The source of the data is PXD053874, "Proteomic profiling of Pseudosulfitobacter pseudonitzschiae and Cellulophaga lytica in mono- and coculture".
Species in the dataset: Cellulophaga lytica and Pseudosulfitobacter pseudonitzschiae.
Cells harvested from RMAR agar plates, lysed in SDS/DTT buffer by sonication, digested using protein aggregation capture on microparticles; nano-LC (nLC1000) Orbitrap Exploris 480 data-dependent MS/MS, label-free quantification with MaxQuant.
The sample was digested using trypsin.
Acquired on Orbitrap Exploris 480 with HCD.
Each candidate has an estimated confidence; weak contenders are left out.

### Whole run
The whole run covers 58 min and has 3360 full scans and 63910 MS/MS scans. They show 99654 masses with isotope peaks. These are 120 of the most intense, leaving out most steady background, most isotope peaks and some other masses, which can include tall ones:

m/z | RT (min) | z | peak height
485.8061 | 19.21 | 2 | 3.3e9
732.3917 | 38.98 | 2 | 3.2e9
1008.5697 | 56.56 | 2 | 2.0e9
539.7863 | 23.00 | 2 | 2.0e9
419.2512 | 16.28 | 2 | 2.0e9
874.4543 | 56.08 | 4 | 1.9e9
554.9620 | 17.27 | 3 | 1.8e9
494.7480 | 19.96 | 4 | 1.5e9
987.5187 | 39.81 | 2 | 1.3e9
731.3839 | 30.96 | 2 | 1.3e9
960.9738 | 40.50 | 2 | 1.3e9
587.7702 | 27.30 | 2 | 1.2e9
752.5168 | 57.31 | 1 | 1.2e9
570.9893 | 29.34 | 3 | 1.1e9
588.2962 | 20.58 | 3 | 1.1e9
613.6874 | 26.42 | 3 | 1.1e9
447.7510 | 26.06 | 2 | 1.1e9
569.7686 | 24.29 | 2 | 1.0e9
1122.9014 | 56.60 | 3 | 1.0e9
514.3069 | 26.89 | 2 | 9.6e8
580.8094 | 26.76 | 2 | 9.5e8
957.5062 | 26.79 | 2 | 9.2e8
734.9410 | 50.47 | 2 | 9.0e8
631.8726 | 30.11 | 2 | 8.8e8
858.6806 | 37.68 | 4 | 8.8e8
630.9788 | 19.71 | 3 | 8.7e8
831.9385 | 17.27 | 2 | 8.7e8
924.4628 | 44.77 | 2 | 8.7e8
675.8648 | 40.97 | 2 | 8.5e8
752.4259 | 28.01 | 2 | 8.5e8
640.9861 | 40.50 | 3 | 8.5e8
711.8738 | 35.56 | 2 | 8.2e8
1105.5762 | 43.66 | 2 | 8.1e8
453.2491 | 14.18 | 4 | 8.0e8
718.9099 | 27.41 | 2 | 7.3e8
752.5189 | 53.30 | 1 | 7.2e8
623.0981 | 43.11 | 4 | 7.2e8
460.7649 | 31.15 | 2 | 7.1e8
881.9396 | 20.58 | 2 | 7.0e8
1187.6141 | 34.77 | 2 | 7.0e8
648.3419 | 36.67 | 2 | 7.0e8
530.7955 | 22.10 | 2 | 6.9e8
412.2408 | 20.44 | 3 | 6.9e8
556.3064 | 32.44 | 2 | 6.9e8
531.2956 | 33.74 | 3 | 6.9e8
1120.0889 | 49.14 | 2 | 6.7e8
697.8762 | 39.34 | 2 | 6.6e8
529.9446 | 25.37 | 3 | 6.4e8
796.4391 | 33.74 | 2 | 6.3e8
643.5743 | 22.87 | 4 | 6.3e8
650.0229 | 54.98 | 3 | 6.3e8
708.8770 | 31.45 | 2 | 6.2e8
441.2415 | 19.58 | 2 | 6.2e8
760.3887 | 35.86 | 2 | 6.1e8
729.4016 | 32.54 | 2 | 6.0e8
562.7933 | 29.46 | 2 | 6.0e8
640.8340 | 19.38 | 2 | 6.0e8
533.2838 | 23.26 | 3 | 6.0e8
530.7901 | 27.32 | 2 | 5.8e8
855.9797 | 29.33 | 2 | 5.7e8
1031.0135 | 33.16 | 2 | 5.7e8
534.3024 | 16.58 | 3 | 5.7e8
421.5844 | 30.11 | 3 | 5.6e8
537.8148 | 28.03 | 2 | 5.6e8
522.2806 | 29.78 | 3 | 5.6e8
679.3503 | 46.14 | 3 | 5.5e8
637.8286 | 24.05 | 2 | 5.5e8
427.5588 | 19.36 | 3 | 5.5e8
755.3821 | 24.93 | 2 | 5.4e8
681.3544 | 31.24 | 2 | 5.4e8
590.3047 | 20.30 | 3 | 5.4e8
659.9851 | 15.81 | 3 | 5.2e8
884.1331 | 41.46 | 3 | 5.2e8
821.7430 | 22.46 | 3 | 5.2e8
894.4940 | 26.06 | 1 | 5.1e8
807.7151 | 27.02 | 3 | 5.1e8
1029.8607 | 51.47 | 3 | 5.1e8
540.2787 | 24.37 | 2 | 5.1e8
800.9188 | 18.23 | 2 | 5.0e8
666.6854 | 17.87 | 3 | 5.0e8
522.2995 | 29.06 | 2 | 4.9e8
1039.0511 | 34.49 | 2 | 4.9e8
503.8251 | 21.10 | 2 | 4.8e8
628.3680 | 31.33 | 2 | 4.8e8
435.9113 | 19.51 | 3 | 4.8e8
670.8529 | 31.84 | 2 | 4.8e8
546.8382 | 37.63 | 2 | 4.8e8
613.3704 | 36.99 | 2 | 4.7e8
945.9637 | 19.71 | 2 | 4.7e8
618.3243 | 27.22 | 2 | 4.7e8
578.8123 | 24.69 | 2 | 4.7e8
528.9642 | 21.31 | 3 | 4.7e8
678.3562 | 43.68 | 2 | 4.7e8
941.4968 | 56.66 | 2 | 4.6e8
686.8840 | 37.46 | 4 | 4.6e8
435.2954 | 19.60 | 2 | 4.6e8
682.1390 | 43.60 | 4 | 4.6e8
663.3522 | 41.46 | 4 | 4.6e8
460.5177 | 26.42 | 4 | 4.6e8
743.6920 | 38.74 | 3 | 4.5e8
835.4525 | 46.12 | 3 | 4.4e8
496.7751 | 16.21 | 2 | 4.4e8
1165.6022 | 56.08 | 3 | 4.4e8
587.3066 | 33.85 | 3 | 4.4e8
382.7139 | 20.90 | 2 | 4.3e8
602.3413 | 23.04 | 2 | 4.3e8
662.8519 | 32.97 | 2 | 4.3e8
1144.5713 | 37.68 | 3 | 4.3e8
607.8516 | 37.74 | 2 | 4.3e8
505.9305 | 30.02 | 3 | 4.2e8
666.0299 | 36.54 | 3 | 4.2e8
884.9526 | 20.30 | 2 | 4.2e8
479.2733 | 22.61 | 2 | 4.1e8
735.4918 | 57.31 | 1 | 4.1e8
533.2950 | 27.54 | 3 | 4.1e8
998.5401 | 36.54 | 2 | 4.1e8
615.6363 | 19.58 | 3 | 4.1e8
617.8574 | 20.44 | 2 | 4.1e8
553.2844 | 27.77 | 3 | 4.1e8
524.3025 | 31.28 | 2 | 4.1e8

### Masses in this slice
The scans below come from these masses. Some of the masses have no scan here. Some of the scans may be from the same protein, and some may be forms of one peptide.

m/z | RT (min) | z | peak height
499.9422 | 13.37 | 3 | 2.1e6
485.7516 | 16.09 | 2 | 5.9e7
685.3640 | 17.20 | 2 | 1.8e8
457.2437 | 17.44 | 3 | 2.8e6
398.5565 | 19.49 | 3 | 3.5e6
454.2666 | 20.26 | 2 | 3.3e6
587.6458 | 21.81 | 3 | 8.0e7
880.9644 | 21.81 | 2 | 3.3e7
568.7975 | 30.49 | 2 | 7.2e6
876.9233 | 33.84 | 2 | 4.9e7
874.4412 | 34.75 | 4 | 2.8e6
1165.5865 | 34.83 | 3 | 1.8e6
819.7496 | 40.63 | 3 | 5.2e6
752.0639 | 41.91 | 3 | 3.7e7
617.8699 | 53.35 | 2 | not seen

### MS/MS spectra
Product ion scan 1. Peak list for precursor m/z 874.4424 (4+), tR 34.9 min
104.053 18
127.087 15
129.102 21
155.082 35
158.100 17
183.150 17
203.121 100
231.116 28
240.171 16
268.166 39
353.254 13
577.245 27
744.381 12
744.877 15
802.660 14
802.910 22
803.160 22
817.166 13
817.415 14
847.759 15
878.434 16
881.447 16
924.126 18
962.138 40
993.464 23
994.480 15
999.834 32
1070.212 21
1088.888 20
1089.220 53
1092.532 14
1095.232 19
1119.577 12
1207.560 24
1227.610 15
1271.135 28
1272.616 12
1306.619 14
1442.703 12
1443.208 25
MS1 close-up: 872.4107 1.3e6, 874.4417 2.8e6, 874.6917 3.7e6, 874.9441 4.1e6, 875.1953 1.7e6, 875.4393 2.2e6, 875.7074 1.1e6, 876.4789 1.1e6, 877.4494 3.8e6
Candidate peptides: {"MVGPIIDEVSSEYEGKAVVGKVDVDANQEFAAK": "90%"}
From: Thioredoxin (Celly_0856, F0RD01)
Annotation: immonium M (104.053) | GP-CO internal (127.087) | y1-H2O (129.102) | GP internal (155.082) | a2 (203.121) | b2 (231.116) | GPI internal (268.166) | y30(4+) (802.660) | y30(4+) iso1 (802.910) | y30(4+) iso2 (803.160) | y24(3+) (847.759) | y8 (878.434) | y27(3+) (962.138) | y9 (993.464) | y28(3+) (999.834) | y31(3+) (1088.888) | y31(3+) iso1 (1089.220) | y10 (1092.532) | y21(2+) (1119.577) | y11 (1207.560) | y23(2+) (1227.610) | y24(2+) (1271.135) | y12 (1306.619) | y27(2+) (1442.703) | y27(2+) iso1 (1443.208)

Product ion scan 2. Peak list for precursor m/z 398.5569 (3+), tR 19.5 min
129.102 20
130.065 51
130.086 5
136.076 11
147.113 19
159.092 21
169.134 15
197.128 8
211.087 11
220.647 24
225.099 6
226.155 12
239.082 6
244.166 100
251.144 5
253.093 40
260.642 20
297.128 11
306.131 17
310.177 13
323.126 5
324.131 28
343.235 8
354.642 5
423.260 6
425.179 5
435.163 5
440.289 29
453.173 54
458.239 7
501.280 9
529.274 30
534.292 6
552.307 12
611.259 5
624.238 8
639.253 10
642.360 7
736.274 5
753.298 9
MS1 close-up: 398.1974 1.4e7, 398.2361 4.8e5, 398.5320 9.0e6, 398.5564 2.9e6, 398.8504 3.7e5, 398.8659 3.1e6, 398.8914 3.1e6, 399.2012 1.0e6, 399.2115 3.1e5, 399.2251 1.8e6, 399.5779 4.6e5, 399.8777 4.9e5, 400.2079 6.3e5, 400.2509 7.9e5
Candidate peptides: {"VRDSALEIYK": "99%"}
From: Transcriptional regulator, BadM/Rrf2 family (Celly_1967, F0RD88)
Annotation: y1-H2O (129.102) | y1-NH3 (130.086) | immonium Y (136.076) | y1 (147.113) | y2 (310.177) | y3 (423.260) | b4 (458.239) | a5 (501.280) | b5 (529.274) | y4-H2O (534.292) | y4 (552.307) | b6 (642.360)
Further peaks fit a co-eluting peptide: DHAEWNPVPK/3 at m/z 398.20, with y2 (244.166) | b2 (253.093) | b3 (324.131) | y3 (343.235) | y4 (440.289) | b4 (453.173) | b5 (639.253) | b6 (753.298)

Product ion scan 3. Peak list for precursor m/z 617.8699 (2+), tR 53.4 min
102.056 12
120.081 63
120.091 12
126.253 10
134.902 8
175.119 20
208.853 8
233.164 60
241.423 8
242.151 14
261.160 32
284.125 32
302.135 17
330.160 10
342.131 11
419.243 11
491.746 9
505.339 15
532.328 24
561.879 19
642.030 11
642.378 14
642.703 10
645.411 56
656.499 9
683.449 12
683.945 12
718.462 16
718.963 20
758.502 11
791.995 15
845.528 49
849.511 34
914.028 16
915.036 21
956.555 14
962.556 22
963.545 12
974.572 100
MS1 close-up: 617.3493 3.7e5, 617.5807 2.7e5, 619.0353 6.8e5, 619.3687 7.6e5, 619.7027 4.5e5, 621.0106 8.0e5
Candidate peptides: {"FLESILLMLR": "90%"}
From: Transcriptional regulator, BadM/Rrf2 family (Celly_1967, F0RD88)
Annotation: immonium E (102.056) | immonium F (120.081) | y1 (175.119) | a2 (233.164) | b2 (261.160) | y3 (419.243) | y4 (532.328) | y5 (645.411) | y6 (758.502) | y7 (845.528) | y8-H2O (956.555) | y8 (974.572)

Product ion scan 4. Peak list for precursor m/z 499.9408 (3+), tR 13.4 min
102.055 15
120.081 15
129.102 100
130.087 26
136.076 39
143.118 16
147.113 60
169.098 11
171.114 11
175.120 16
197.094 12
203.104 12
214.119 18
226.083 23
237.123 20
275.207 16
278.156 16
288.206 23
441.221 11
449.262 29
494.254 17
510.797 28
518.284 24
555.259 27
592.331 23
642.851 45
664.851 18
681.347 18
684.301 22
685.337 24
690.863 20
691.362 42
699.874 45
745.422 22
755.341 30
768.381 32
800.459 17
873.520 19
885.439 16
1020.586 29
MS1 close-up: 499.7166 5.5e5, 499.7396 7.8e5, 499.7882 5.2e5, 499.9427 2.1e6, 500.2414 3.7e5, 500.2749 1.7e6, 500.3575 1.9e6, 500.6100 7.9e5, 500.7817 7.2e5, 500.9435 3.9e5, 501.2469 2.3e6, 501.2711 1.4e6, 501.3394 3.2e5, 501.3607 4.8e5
Candidate peptides: {"VNTYFKENNIKK": "99%"}
From: Linoleoyl-CoA desaturase (Celly_0637, F0RB70)
Annotation: immonium E (102.055) | immonium F (120.081) | y1-H2O (129.102) | y1-NH3 (130.087) | immonium Y (136.076) | y1 (147.113) | b2-NH3 (197.094) | b2 (214.119) | y2 (275.207) | y8(2+) (510.797) | y9(2+) (592.331) | y10(2+) (642.851) | y11-H2O(2+) (690.863) | y11-NH3(2+) (691.362) | y11(2+) (699.874) | y6 (745.422) | y7 (873.520) | y8 (1020.586)
Further peaks fit a co-eluting peptide: ENAENYMK/2 at m/z 499.72, with y2 (278.156) | y3 (441.221) | y4 (555.259) | y5 (684.301) | y6 (755.341)

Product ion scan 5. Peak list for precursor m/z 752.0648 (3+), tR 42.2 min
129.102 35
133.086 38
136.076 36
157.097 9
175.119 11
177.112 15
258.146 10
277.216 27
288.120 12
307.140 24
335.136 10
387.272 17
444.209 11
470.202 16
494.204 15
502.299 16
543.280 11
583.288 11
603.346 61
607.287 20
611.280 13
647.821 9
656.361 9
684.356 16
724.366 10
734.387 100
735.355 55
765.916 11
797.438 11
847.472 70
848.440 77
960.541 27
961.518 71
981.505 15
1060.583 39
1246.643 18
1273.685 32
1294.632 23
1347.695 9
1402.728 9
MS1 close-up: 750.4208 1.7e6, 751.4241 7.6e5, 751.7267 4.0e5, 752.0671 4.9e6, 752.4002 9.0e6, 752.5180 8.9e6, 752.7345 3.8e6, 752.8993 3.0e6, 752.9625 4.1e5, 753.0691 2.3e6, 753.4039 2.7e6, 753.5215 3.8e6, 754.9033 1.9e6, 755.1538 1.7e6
Candidate peptides: {"GGGYYLIKEPSEILMTDVIR": "99%"}
From: Transcriptional regulator, BadM/Rrf2 family (Celly_1967, F0RD88)
Annotation: immonium Y (136.076) | y1 (175.119) | KE internal (258.146) | a4 (307.140) | b4 (335.136) | y3 (387.272) | y4 (502.299) | a6 (583.288) | y5 (603.346) | b6 (611.280) | b12(2+) (647.821) | b7 (724.366) | y6 (734.387) | y13(2+) (765.916) | y7 (847.472) | b9 (981.505) | y11 (1273.685) | b12 (1294.632) | y12 (1402.728)

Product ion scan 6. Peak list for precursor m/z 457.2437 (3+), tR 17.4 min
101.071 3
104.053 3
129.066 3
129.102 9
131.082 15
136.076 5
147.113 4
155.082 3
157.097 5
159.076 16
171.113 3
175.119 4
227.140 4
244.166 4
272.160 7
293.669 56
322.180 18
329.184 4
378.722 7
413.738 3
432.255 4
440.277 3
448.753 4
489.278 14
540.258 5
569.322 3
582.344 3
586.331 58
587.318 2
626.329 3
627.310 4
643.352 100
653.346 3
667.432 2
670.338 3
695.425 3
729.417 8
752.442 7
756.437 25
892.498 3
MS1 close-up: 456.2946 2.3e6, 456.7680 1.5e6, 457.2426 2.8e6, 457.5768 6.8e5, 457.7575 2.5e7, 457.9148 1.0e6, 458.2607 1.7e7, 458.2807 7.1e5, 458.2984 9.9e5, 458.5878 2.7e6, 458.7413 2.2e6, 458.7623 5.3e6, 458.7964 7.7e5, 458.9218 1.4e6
Candidate peptides: {"VNTYFKENNIK": "60%", "something else": "40%"}
From: Linoleoyl-CoA desaturase (Celly_0637, F0RB70), if the peptide is right
Annotation: y1-H2O (129.102) | immonium Y (136.076) | y1 (147.113) | y10-NH3(2+) (627.310) | y7 (892.498)

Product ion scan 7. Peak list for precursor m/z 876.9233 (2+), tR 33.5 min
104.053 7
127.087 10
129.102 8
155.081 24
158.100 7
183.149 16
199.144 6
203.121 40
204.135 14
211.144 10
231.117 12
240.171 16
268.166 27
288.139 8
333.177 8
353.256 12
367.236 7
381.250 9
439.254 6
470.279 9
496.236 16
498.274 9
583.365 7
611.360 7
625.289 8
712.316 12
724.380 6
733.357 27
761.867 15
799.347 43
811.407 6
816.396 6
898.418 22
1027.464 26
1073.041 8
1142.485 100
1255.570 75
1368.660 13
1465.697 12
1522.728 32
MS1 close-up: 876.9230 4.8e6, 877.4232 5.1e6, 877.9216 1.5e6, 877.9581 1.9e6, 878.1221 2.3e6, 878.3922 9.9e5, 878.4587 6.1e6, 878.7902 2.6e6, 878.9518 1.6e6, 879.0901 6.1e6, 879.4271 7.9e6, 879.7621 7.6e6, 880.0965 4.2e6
Candidate peptides: {"MVGPIIDEVSSEYEGK": "99%"}
From: Thioredoxin (Celly_0856, F0RD01)
Annotation: immonium M (104.053) | GP-CO internal (127.087) | y1-H2O (129.102) | GP internal (155.081) | PI-CO internal (183.149) | a2 (203.121) | y2 (204.135) | PI internal (211.144) | b2 (231.117) | GPI internal (268.166) | b3 (288.139) | y3 (333.177) | VGPI internal (367.236) | GPII internal (381.250) | PIID internal (439.254) | a5 (470.279) | y4 (496.236) | b5 (498.274) | a6 (583.365) | b6 (611.360) | y5 (625.289) | y6 (712.316) | y13(2+) (733.357) | y14(2+) (761.867) | y7 (799.347) | y15(2+) (811.407) | y8 (898.418) | y9 (1027.464) | y10 (1142.485) | y11 (1255.570) | y12 (1368.660) | y13 (1465.697) | y14 (1522.728)

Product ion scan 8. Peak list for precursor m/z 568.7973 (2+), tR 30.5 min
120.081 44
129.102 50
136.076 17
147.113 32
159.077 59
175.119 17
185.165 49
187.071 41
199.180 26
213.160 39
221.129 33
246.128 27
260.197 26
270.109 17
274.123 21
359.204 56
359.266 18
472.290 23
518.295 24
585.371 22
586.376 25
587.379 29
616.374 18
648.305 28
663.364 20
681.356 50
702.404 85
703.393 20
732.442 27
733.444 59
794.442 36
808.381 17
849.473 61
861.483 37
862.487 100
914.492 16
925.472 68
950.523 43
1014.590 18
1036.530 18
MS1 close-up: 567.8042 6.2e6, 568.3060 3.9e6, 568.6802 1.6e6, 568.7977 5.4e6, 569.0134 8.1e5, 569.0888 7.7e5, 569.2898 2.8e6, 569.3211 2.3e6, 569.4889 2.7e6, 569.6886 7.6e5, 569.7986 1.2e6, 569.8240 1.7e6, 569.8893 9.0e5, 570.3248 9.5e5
Candidate peptides: {"DATFDEVVLK": "99%"}
From: Thioredoxin (Celly_0856, F0RD01)
Annotation: immonium F (120.081) | y1-H2O (129.102) | y1 (147.113) | a2 (159.077) | b2 (187.071) | y2 (260.197) | b3-H2O (270.109) | y3 (359.266) | y5 (587.379) | y6 (702.404) | y7 (849.473) | y8 (950.523)

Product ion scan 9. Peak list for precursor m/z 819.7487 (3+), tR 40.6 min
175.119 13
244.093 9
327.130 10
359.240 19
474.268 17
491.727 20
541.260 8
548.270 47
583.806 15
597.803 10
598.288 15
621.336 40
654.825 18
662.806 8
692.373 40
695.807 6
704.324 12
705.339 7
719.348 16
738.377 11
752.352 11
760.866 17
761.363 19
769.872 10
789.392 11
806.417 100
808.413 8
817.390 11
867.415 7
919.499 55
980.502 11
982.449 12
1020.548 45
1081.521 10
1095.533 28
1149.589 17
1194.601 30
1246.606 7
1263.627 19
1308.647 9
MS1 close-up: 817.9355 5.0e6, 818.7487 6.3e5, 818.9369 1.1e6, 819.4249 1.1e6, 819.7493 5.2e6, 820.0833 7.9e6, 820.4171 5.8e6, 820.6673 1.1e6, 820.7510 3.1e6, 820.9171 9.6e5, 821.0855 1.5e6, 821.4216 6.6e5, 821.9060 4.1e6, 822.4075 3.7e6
Candidate peptides: not identified

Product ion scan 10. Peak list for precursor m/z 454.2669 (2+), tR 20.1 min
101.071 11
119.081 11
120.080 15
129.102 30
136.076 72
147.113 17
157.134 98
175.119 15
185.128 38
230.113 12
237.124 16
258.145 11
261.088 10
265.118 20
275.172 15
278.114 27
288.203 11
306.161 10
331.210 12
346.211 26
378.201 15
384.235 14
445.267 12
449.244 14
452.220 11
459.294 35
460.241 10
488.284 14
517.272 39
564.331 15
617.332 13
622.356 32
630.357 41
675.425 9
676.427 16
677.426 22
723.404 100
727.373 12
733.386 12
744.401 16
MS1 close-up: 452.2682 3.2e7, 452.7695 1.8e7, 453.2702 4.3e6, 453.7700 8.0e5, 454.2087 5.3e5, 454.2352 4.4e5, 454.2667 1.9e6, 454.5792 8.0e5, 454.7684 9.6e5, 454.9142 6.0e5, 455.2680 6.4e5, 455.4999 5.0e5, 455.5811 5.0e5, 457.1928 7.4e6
Candidate peptides: {"ALTYLAQK": "99%"}
From: Transcriptional regulator, BadM/Rrf2 family (Celly_1967, F0RD88)
Annotation: immonium Q (101.071) | y1-H2O (129.102) | immonium Y (136.076) | y1 (147.113) | a2 (157.134) | b2 (185.128) | TY-CO internal (237.124) | y2-NH3 (258.145) | TY internal (265.118) | y2 (275.172) | y3 (346.211) | LTY internal (378.201) | b4 (449.244) | y4 (459.294) | y5 (622.356) | y6 (723.404) | b7-NH3 (744.401)

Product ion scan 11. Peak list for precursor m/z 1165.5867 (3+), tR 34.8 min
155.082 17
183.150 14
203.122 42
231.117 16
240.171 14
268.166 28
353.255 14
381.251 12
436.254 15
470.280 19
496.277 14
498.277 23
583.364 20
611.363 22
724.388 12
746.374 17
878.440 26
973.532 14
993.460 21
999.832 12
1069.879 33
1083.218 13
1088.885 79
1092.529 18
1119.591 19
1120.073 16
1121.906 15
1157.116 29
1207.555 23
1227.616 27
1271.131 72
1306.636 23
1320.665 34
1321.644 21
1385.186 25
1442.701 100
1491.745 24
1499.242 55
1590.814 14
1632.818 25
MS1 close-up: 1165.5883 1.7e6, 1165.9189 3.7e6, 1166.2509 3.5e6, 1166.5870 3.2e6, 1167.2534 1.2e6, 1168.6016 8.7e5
Same neutral mass as scan 1, at another charge and at about the same time. Recurring here: that scan's y9, y10, y11, y12, y23(2+), y24(2+), y27(2+) and y31(3+).
Candidate peptides: {"MVGPIIDEVSSEYEGKAVVGKVDVDANQEFAAK": "99%"}
From: Thioredoxin (Celly_0856, F0RD01)
Annotation: GP internal (155.082) | a2 (203.122) | b2 (231.117) | GPI internal (268.166) | GPII internal (381.251) | y4 (436.254) | a5 (470.280) | b5 (498.277) | a6 (583.364) | b6 (611.363) | y14(2+) (746.374) | y8 (878.440) | y19(2+) (973.532) | y9 (993.460) | y30(3+) (1069.879) | y31(3+) (1088.885) | y10 (1092.529) | y32(3+) (1121.906) | y11 (1207.555) | y23(2+) (1227.616) | y24(2+) (1271.131) | y12 (1306.636) | y25(2+) (1320.665) | y26(2+) (1385.186) | y27(2+) (1442.701) | y14 (1491.745) | y28(2+) (1499.242) | y15 (1590.814) | y31(2+) (1632.818)

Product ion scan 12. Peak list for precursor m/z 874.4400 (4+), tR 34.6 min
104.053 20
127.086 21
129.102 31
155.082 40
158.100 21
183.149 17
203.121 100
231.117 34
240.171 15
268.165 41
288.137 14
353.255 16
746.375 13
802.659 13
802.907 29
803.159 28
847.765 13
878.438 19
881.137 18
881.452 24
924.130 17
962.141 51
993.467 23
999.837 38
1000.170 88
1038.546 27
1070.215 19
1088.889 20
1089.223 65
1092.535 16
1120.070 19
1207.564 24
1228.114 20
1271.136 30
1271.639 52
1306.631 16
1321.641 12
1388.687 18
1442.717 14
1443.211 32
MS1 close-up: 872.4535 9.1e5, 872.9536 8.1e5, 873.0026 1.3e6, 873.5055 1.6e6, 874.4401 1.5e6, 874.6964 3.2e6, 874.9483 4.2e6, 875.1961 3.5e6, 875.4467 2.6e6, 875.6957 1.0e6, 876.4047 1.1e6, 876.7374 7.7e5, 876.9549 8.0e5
The same neutral mass as scan 11, at another charge and at about the same time. Recurring here: that scan's y9, y10, y11, y12, y14(2+), y24(2+), y27(2+) and y31(3+).
Candidate peptides: {"MVGPIIDEVSSEYEGKAVVGKVDVDANQEFAAK": "90%"}
From: Thioredoxin (Celly_0856, F0RD01)
Annotation: immonium M (104.053) | y1-H2O (129.102) | a2 (203.121) | b2 (231.117) | GPI internal (268.165) | b3 (288.137) | y14(2+) (746.375) | y30(4+) (802.659) | y30(4+) iso1 (802.907) | y30(4+) iso2 (803.159) | y24(3+) (847.765) | y8 (878.438) | y27(3+) (962.141) | y9 (993.467) | y28(3+) (999.837) | y28(3+) iso1 (1000.170) | y31(3+) (1088.889) | y31(3+) iso1 (1089.223) | y10 (1092.535) | y11 (1207.564) | y24(2+) (1271.136) | y24(2+) iso1 (1271.639) | y12 (1306.631) | y27(2+) (1442.717) | y27(2+) iso1 (1443.211)

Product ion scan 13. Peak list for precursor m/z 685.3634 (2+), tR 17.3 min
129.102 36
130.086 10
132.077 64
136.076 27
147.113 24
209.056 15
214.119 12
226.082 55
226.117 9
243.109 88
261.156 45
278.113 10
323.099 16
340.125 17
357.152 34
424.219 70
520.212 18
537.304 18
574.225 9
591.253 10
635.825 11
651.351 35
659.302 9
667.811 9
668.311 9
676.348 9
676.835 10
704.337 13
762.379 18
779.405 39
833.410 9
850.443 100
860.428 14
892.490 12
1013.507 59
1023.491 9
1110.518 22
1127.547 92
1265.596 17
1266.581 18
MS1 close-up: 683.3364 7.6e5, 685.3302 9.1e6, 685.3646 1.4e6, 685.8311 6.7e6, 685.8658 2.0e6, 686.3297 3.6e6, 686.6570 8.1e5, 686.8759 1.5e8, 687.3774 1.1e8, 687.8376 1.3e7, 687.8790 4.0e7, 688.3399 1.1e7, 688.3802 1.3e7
Against scan 4, this peptide measures about 128.09 Da lighter. Shared peaks include that scan's b2 and y1. Moved by the same mass, divided by the ion's charge: that scan's y8 to 892.490 (y7 here), y11(2+) to 635.825 (y10(2+) here).
Candidate peptides: {"VNTYFKENNIK": "90%"}
From: Linoleoyl-CoA desaturase (Celly_0637, F0RB70)
Annotation: y1-H2O (129.102) | y1-NH3 (130.086) | immonium Y (136.076) | y1 (147.113) | b2 (214.119) | y10(2+) (635.825) | precursor-H2O(2+) (676.348) | y7 (892.490) | b9 (1110.518)
Further peaks fit a co-eluting peptide: NQNYAQNIYNK/2 at m/z 685.33, with b2 (243.109) | y2 (261.156) | b3 (357.152) | y3 (424.219) | b4 (520.212) | y4 (537.304) | b5 (591.253) | y5 (651.351) | y6 (779.405) | y7 (850.443) | y8 (1013.507) | y9 (1127.547)

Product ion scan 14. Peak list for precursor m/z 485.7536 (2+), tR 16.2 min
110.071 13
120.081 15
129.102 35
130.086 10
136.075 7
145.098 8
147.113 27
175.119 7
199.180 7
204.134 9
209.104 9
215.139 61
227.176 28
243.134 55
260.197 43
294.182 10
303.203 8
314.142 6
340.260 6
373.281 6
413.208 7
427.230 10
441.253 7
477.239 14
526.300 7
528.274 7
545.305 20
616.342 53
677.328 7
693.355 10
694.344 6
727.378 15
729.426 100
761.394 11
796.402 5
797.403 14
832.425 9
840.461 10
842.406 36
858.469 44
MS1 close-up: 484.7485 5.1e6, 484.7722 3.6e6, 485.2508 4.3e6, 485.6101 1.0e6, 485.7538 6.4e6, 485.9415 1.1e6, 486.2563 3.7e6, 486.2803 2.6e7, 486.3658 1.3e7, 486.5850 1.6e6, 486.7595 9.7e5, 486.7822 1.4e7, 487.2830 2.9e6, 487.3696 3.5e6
Candidate peptides: {"KDSAQFFK": "99%"}
From: Linoleoyl-CoA desaturase (Celly_0637, F0RB70)
Annotation: immonium F (120.081) | y1-H2O (129.102) | y1-NH3 (130.086) | y1 (147.113) | y2 (294.182) | y3 (441.253) | precursor-NH3(2+) (477.239) | b6 (677.328) | y6 (727.378) | y7 (842.406)
Further peaks fit a co-eluting peptide: IEIANQVGK/2 at m/z 486.28, with y2 (204.134) | b2 (243.134) | y3 (303.203) | y5 (545.305) | y6 (616.342) | y7 (729.426) | y8 (858.469)

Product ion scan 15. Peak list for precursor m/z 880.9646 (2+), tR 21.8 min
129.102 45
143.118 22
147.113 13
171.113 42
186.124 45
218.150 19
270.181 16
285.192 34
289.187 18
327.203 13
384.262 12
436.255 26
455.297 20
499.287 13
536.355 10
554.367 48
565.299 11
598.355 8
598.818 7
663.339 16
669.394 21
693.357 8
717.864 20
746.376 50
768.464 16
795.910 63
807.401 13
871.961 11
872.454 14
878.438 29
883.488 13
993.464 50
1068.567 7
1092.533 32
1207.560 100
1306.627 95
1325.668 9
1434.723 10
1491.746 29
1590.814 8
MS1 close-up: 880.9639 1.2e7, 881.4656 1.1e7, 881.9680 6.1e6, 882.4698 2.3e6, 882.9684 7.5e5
Compared with scan 12, the neutral mass is about 1733.82 Da lighter. The peaks in common include scan 12's y8, y9, y10, y11, y12 and y14(2+).
Candidate peptides: {"AVVGKVDVDANQEFAAK": "99%"}
From: Thioredoxin (Celly_0856, F0RD01)
Annotation: y1-H2O (129.102) | a2 (143.118) | y1 (147.113) | b2 (171.113) | GK internal (186.124) | y2 (218.150) | b3 (270.181) | VGK internal (285.192) | y3 (289.187) | b4 (327.203) | VVGK internal (384.262) | y4 (436.255) | b5 (455.297) | b6-H2O (536.355) | b6 (554.367) | y5 (565.299) | b12(2+) (598.818) | b13(2+) (663.339) | b7 (669.394) | y6 (693.357) | y13(2+) (717.864) | y14(2+) (746.376) | b8 (768.464) | y15(2+) (795.910) | y7 (807.401) | precursor-H2O(2+) (871.961) | precursor-NH3(2+) (872.454) | y8 (878.438) | b9 (883.488) | y9 (993.464) | b11 (1068.567) | y10 (1092.533) | y11 (1207.560) | y12 (1306.627) | b13 (1325.668) | y13 (1434.723) | y14 (1491.746) | y15 (1590.814)

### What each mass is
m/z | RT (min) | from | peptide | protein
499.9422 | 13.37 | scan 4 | VNTYFKENNIKK | Linoleoyl-CoA desaturase (F0RB70)
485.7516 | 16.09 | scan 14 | KDSAQFFK | Linoleoyl-CoA desaturase (F0RB70)
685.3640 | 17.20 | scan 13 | VNTYFKENNIK | Linoleoyl-CoA desaturase (F0RB70)
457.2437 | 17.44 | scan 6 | VNTYFKENNIK (uncertain) | Linoleoyl-CoA desaturase (F0RB70), if the peptide is right
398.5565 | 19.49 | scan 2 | VRDSALEIYK | Transcriptional regulator, BadM/Rrf2 family (F0RD88)
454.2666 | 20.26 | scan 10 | ALTYLAQK | Transcriptional regulator, BadM/Rrf2 family (F0RD88)
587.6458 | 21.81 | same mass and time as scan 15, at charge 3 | AVVGKVDVDANQEFAAK | Thioredoxin (F0RD01)
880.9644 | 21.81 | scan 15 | AVVGKVDVDANQEFAAK | Thioredoxin (F0RD01)
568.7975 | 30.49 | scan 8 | DATFDEVVLK | Thioredoxin (F0RD01)
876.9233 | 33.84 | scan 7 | MVGPIIDEVSSEYEGK | Thioredoxin (F0RD01)
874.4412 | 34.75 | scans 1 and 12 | MVGPIIDEVSSEYEGKAVVGKVDVDANQEFAAK | Thioredoxin (F0RD01)
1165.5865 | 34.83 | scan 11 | MVGPIIDEVSSEYEGKAVVGKVDVDANQEFAAK | Thioredoxin (F0RD01)
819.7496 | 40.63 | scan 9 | unlabelled | -
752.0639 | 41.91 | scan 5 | GGGYYLIKEPSEILMTDVIR | Transcriptional regulator, BadM/Rrf2 family (F0RD88)
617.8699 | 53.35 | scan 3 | FLESILLMLR | Transcriptional regulator, BadM/Rrf2 family (F0RD88)

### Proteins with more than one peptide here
- Scans 1, 7, 8, 11, 12 and 15: 4 peptides of Thioredoxin (Celly_0856, F0RD01). These scans cover residues 7-16 and 35-67 of its 105 residues.
- Scans 2, 3, 5 and 10: 4 peptides of Transcriptional regulator, BadM/Rrf2 family (Celly_1967, F0RD88). These scans cover residues 12-19, 40-49, 61-80 and 118-127 of its 135 residues.
- Scans 4, 13 and 14: 3 peptides of Linoleoyl-CoA desaturase (Celly_0637, F0RB70). These scans cover residues 11-18 and 24-35 of its 366 residues. Scan 6 may belong here too.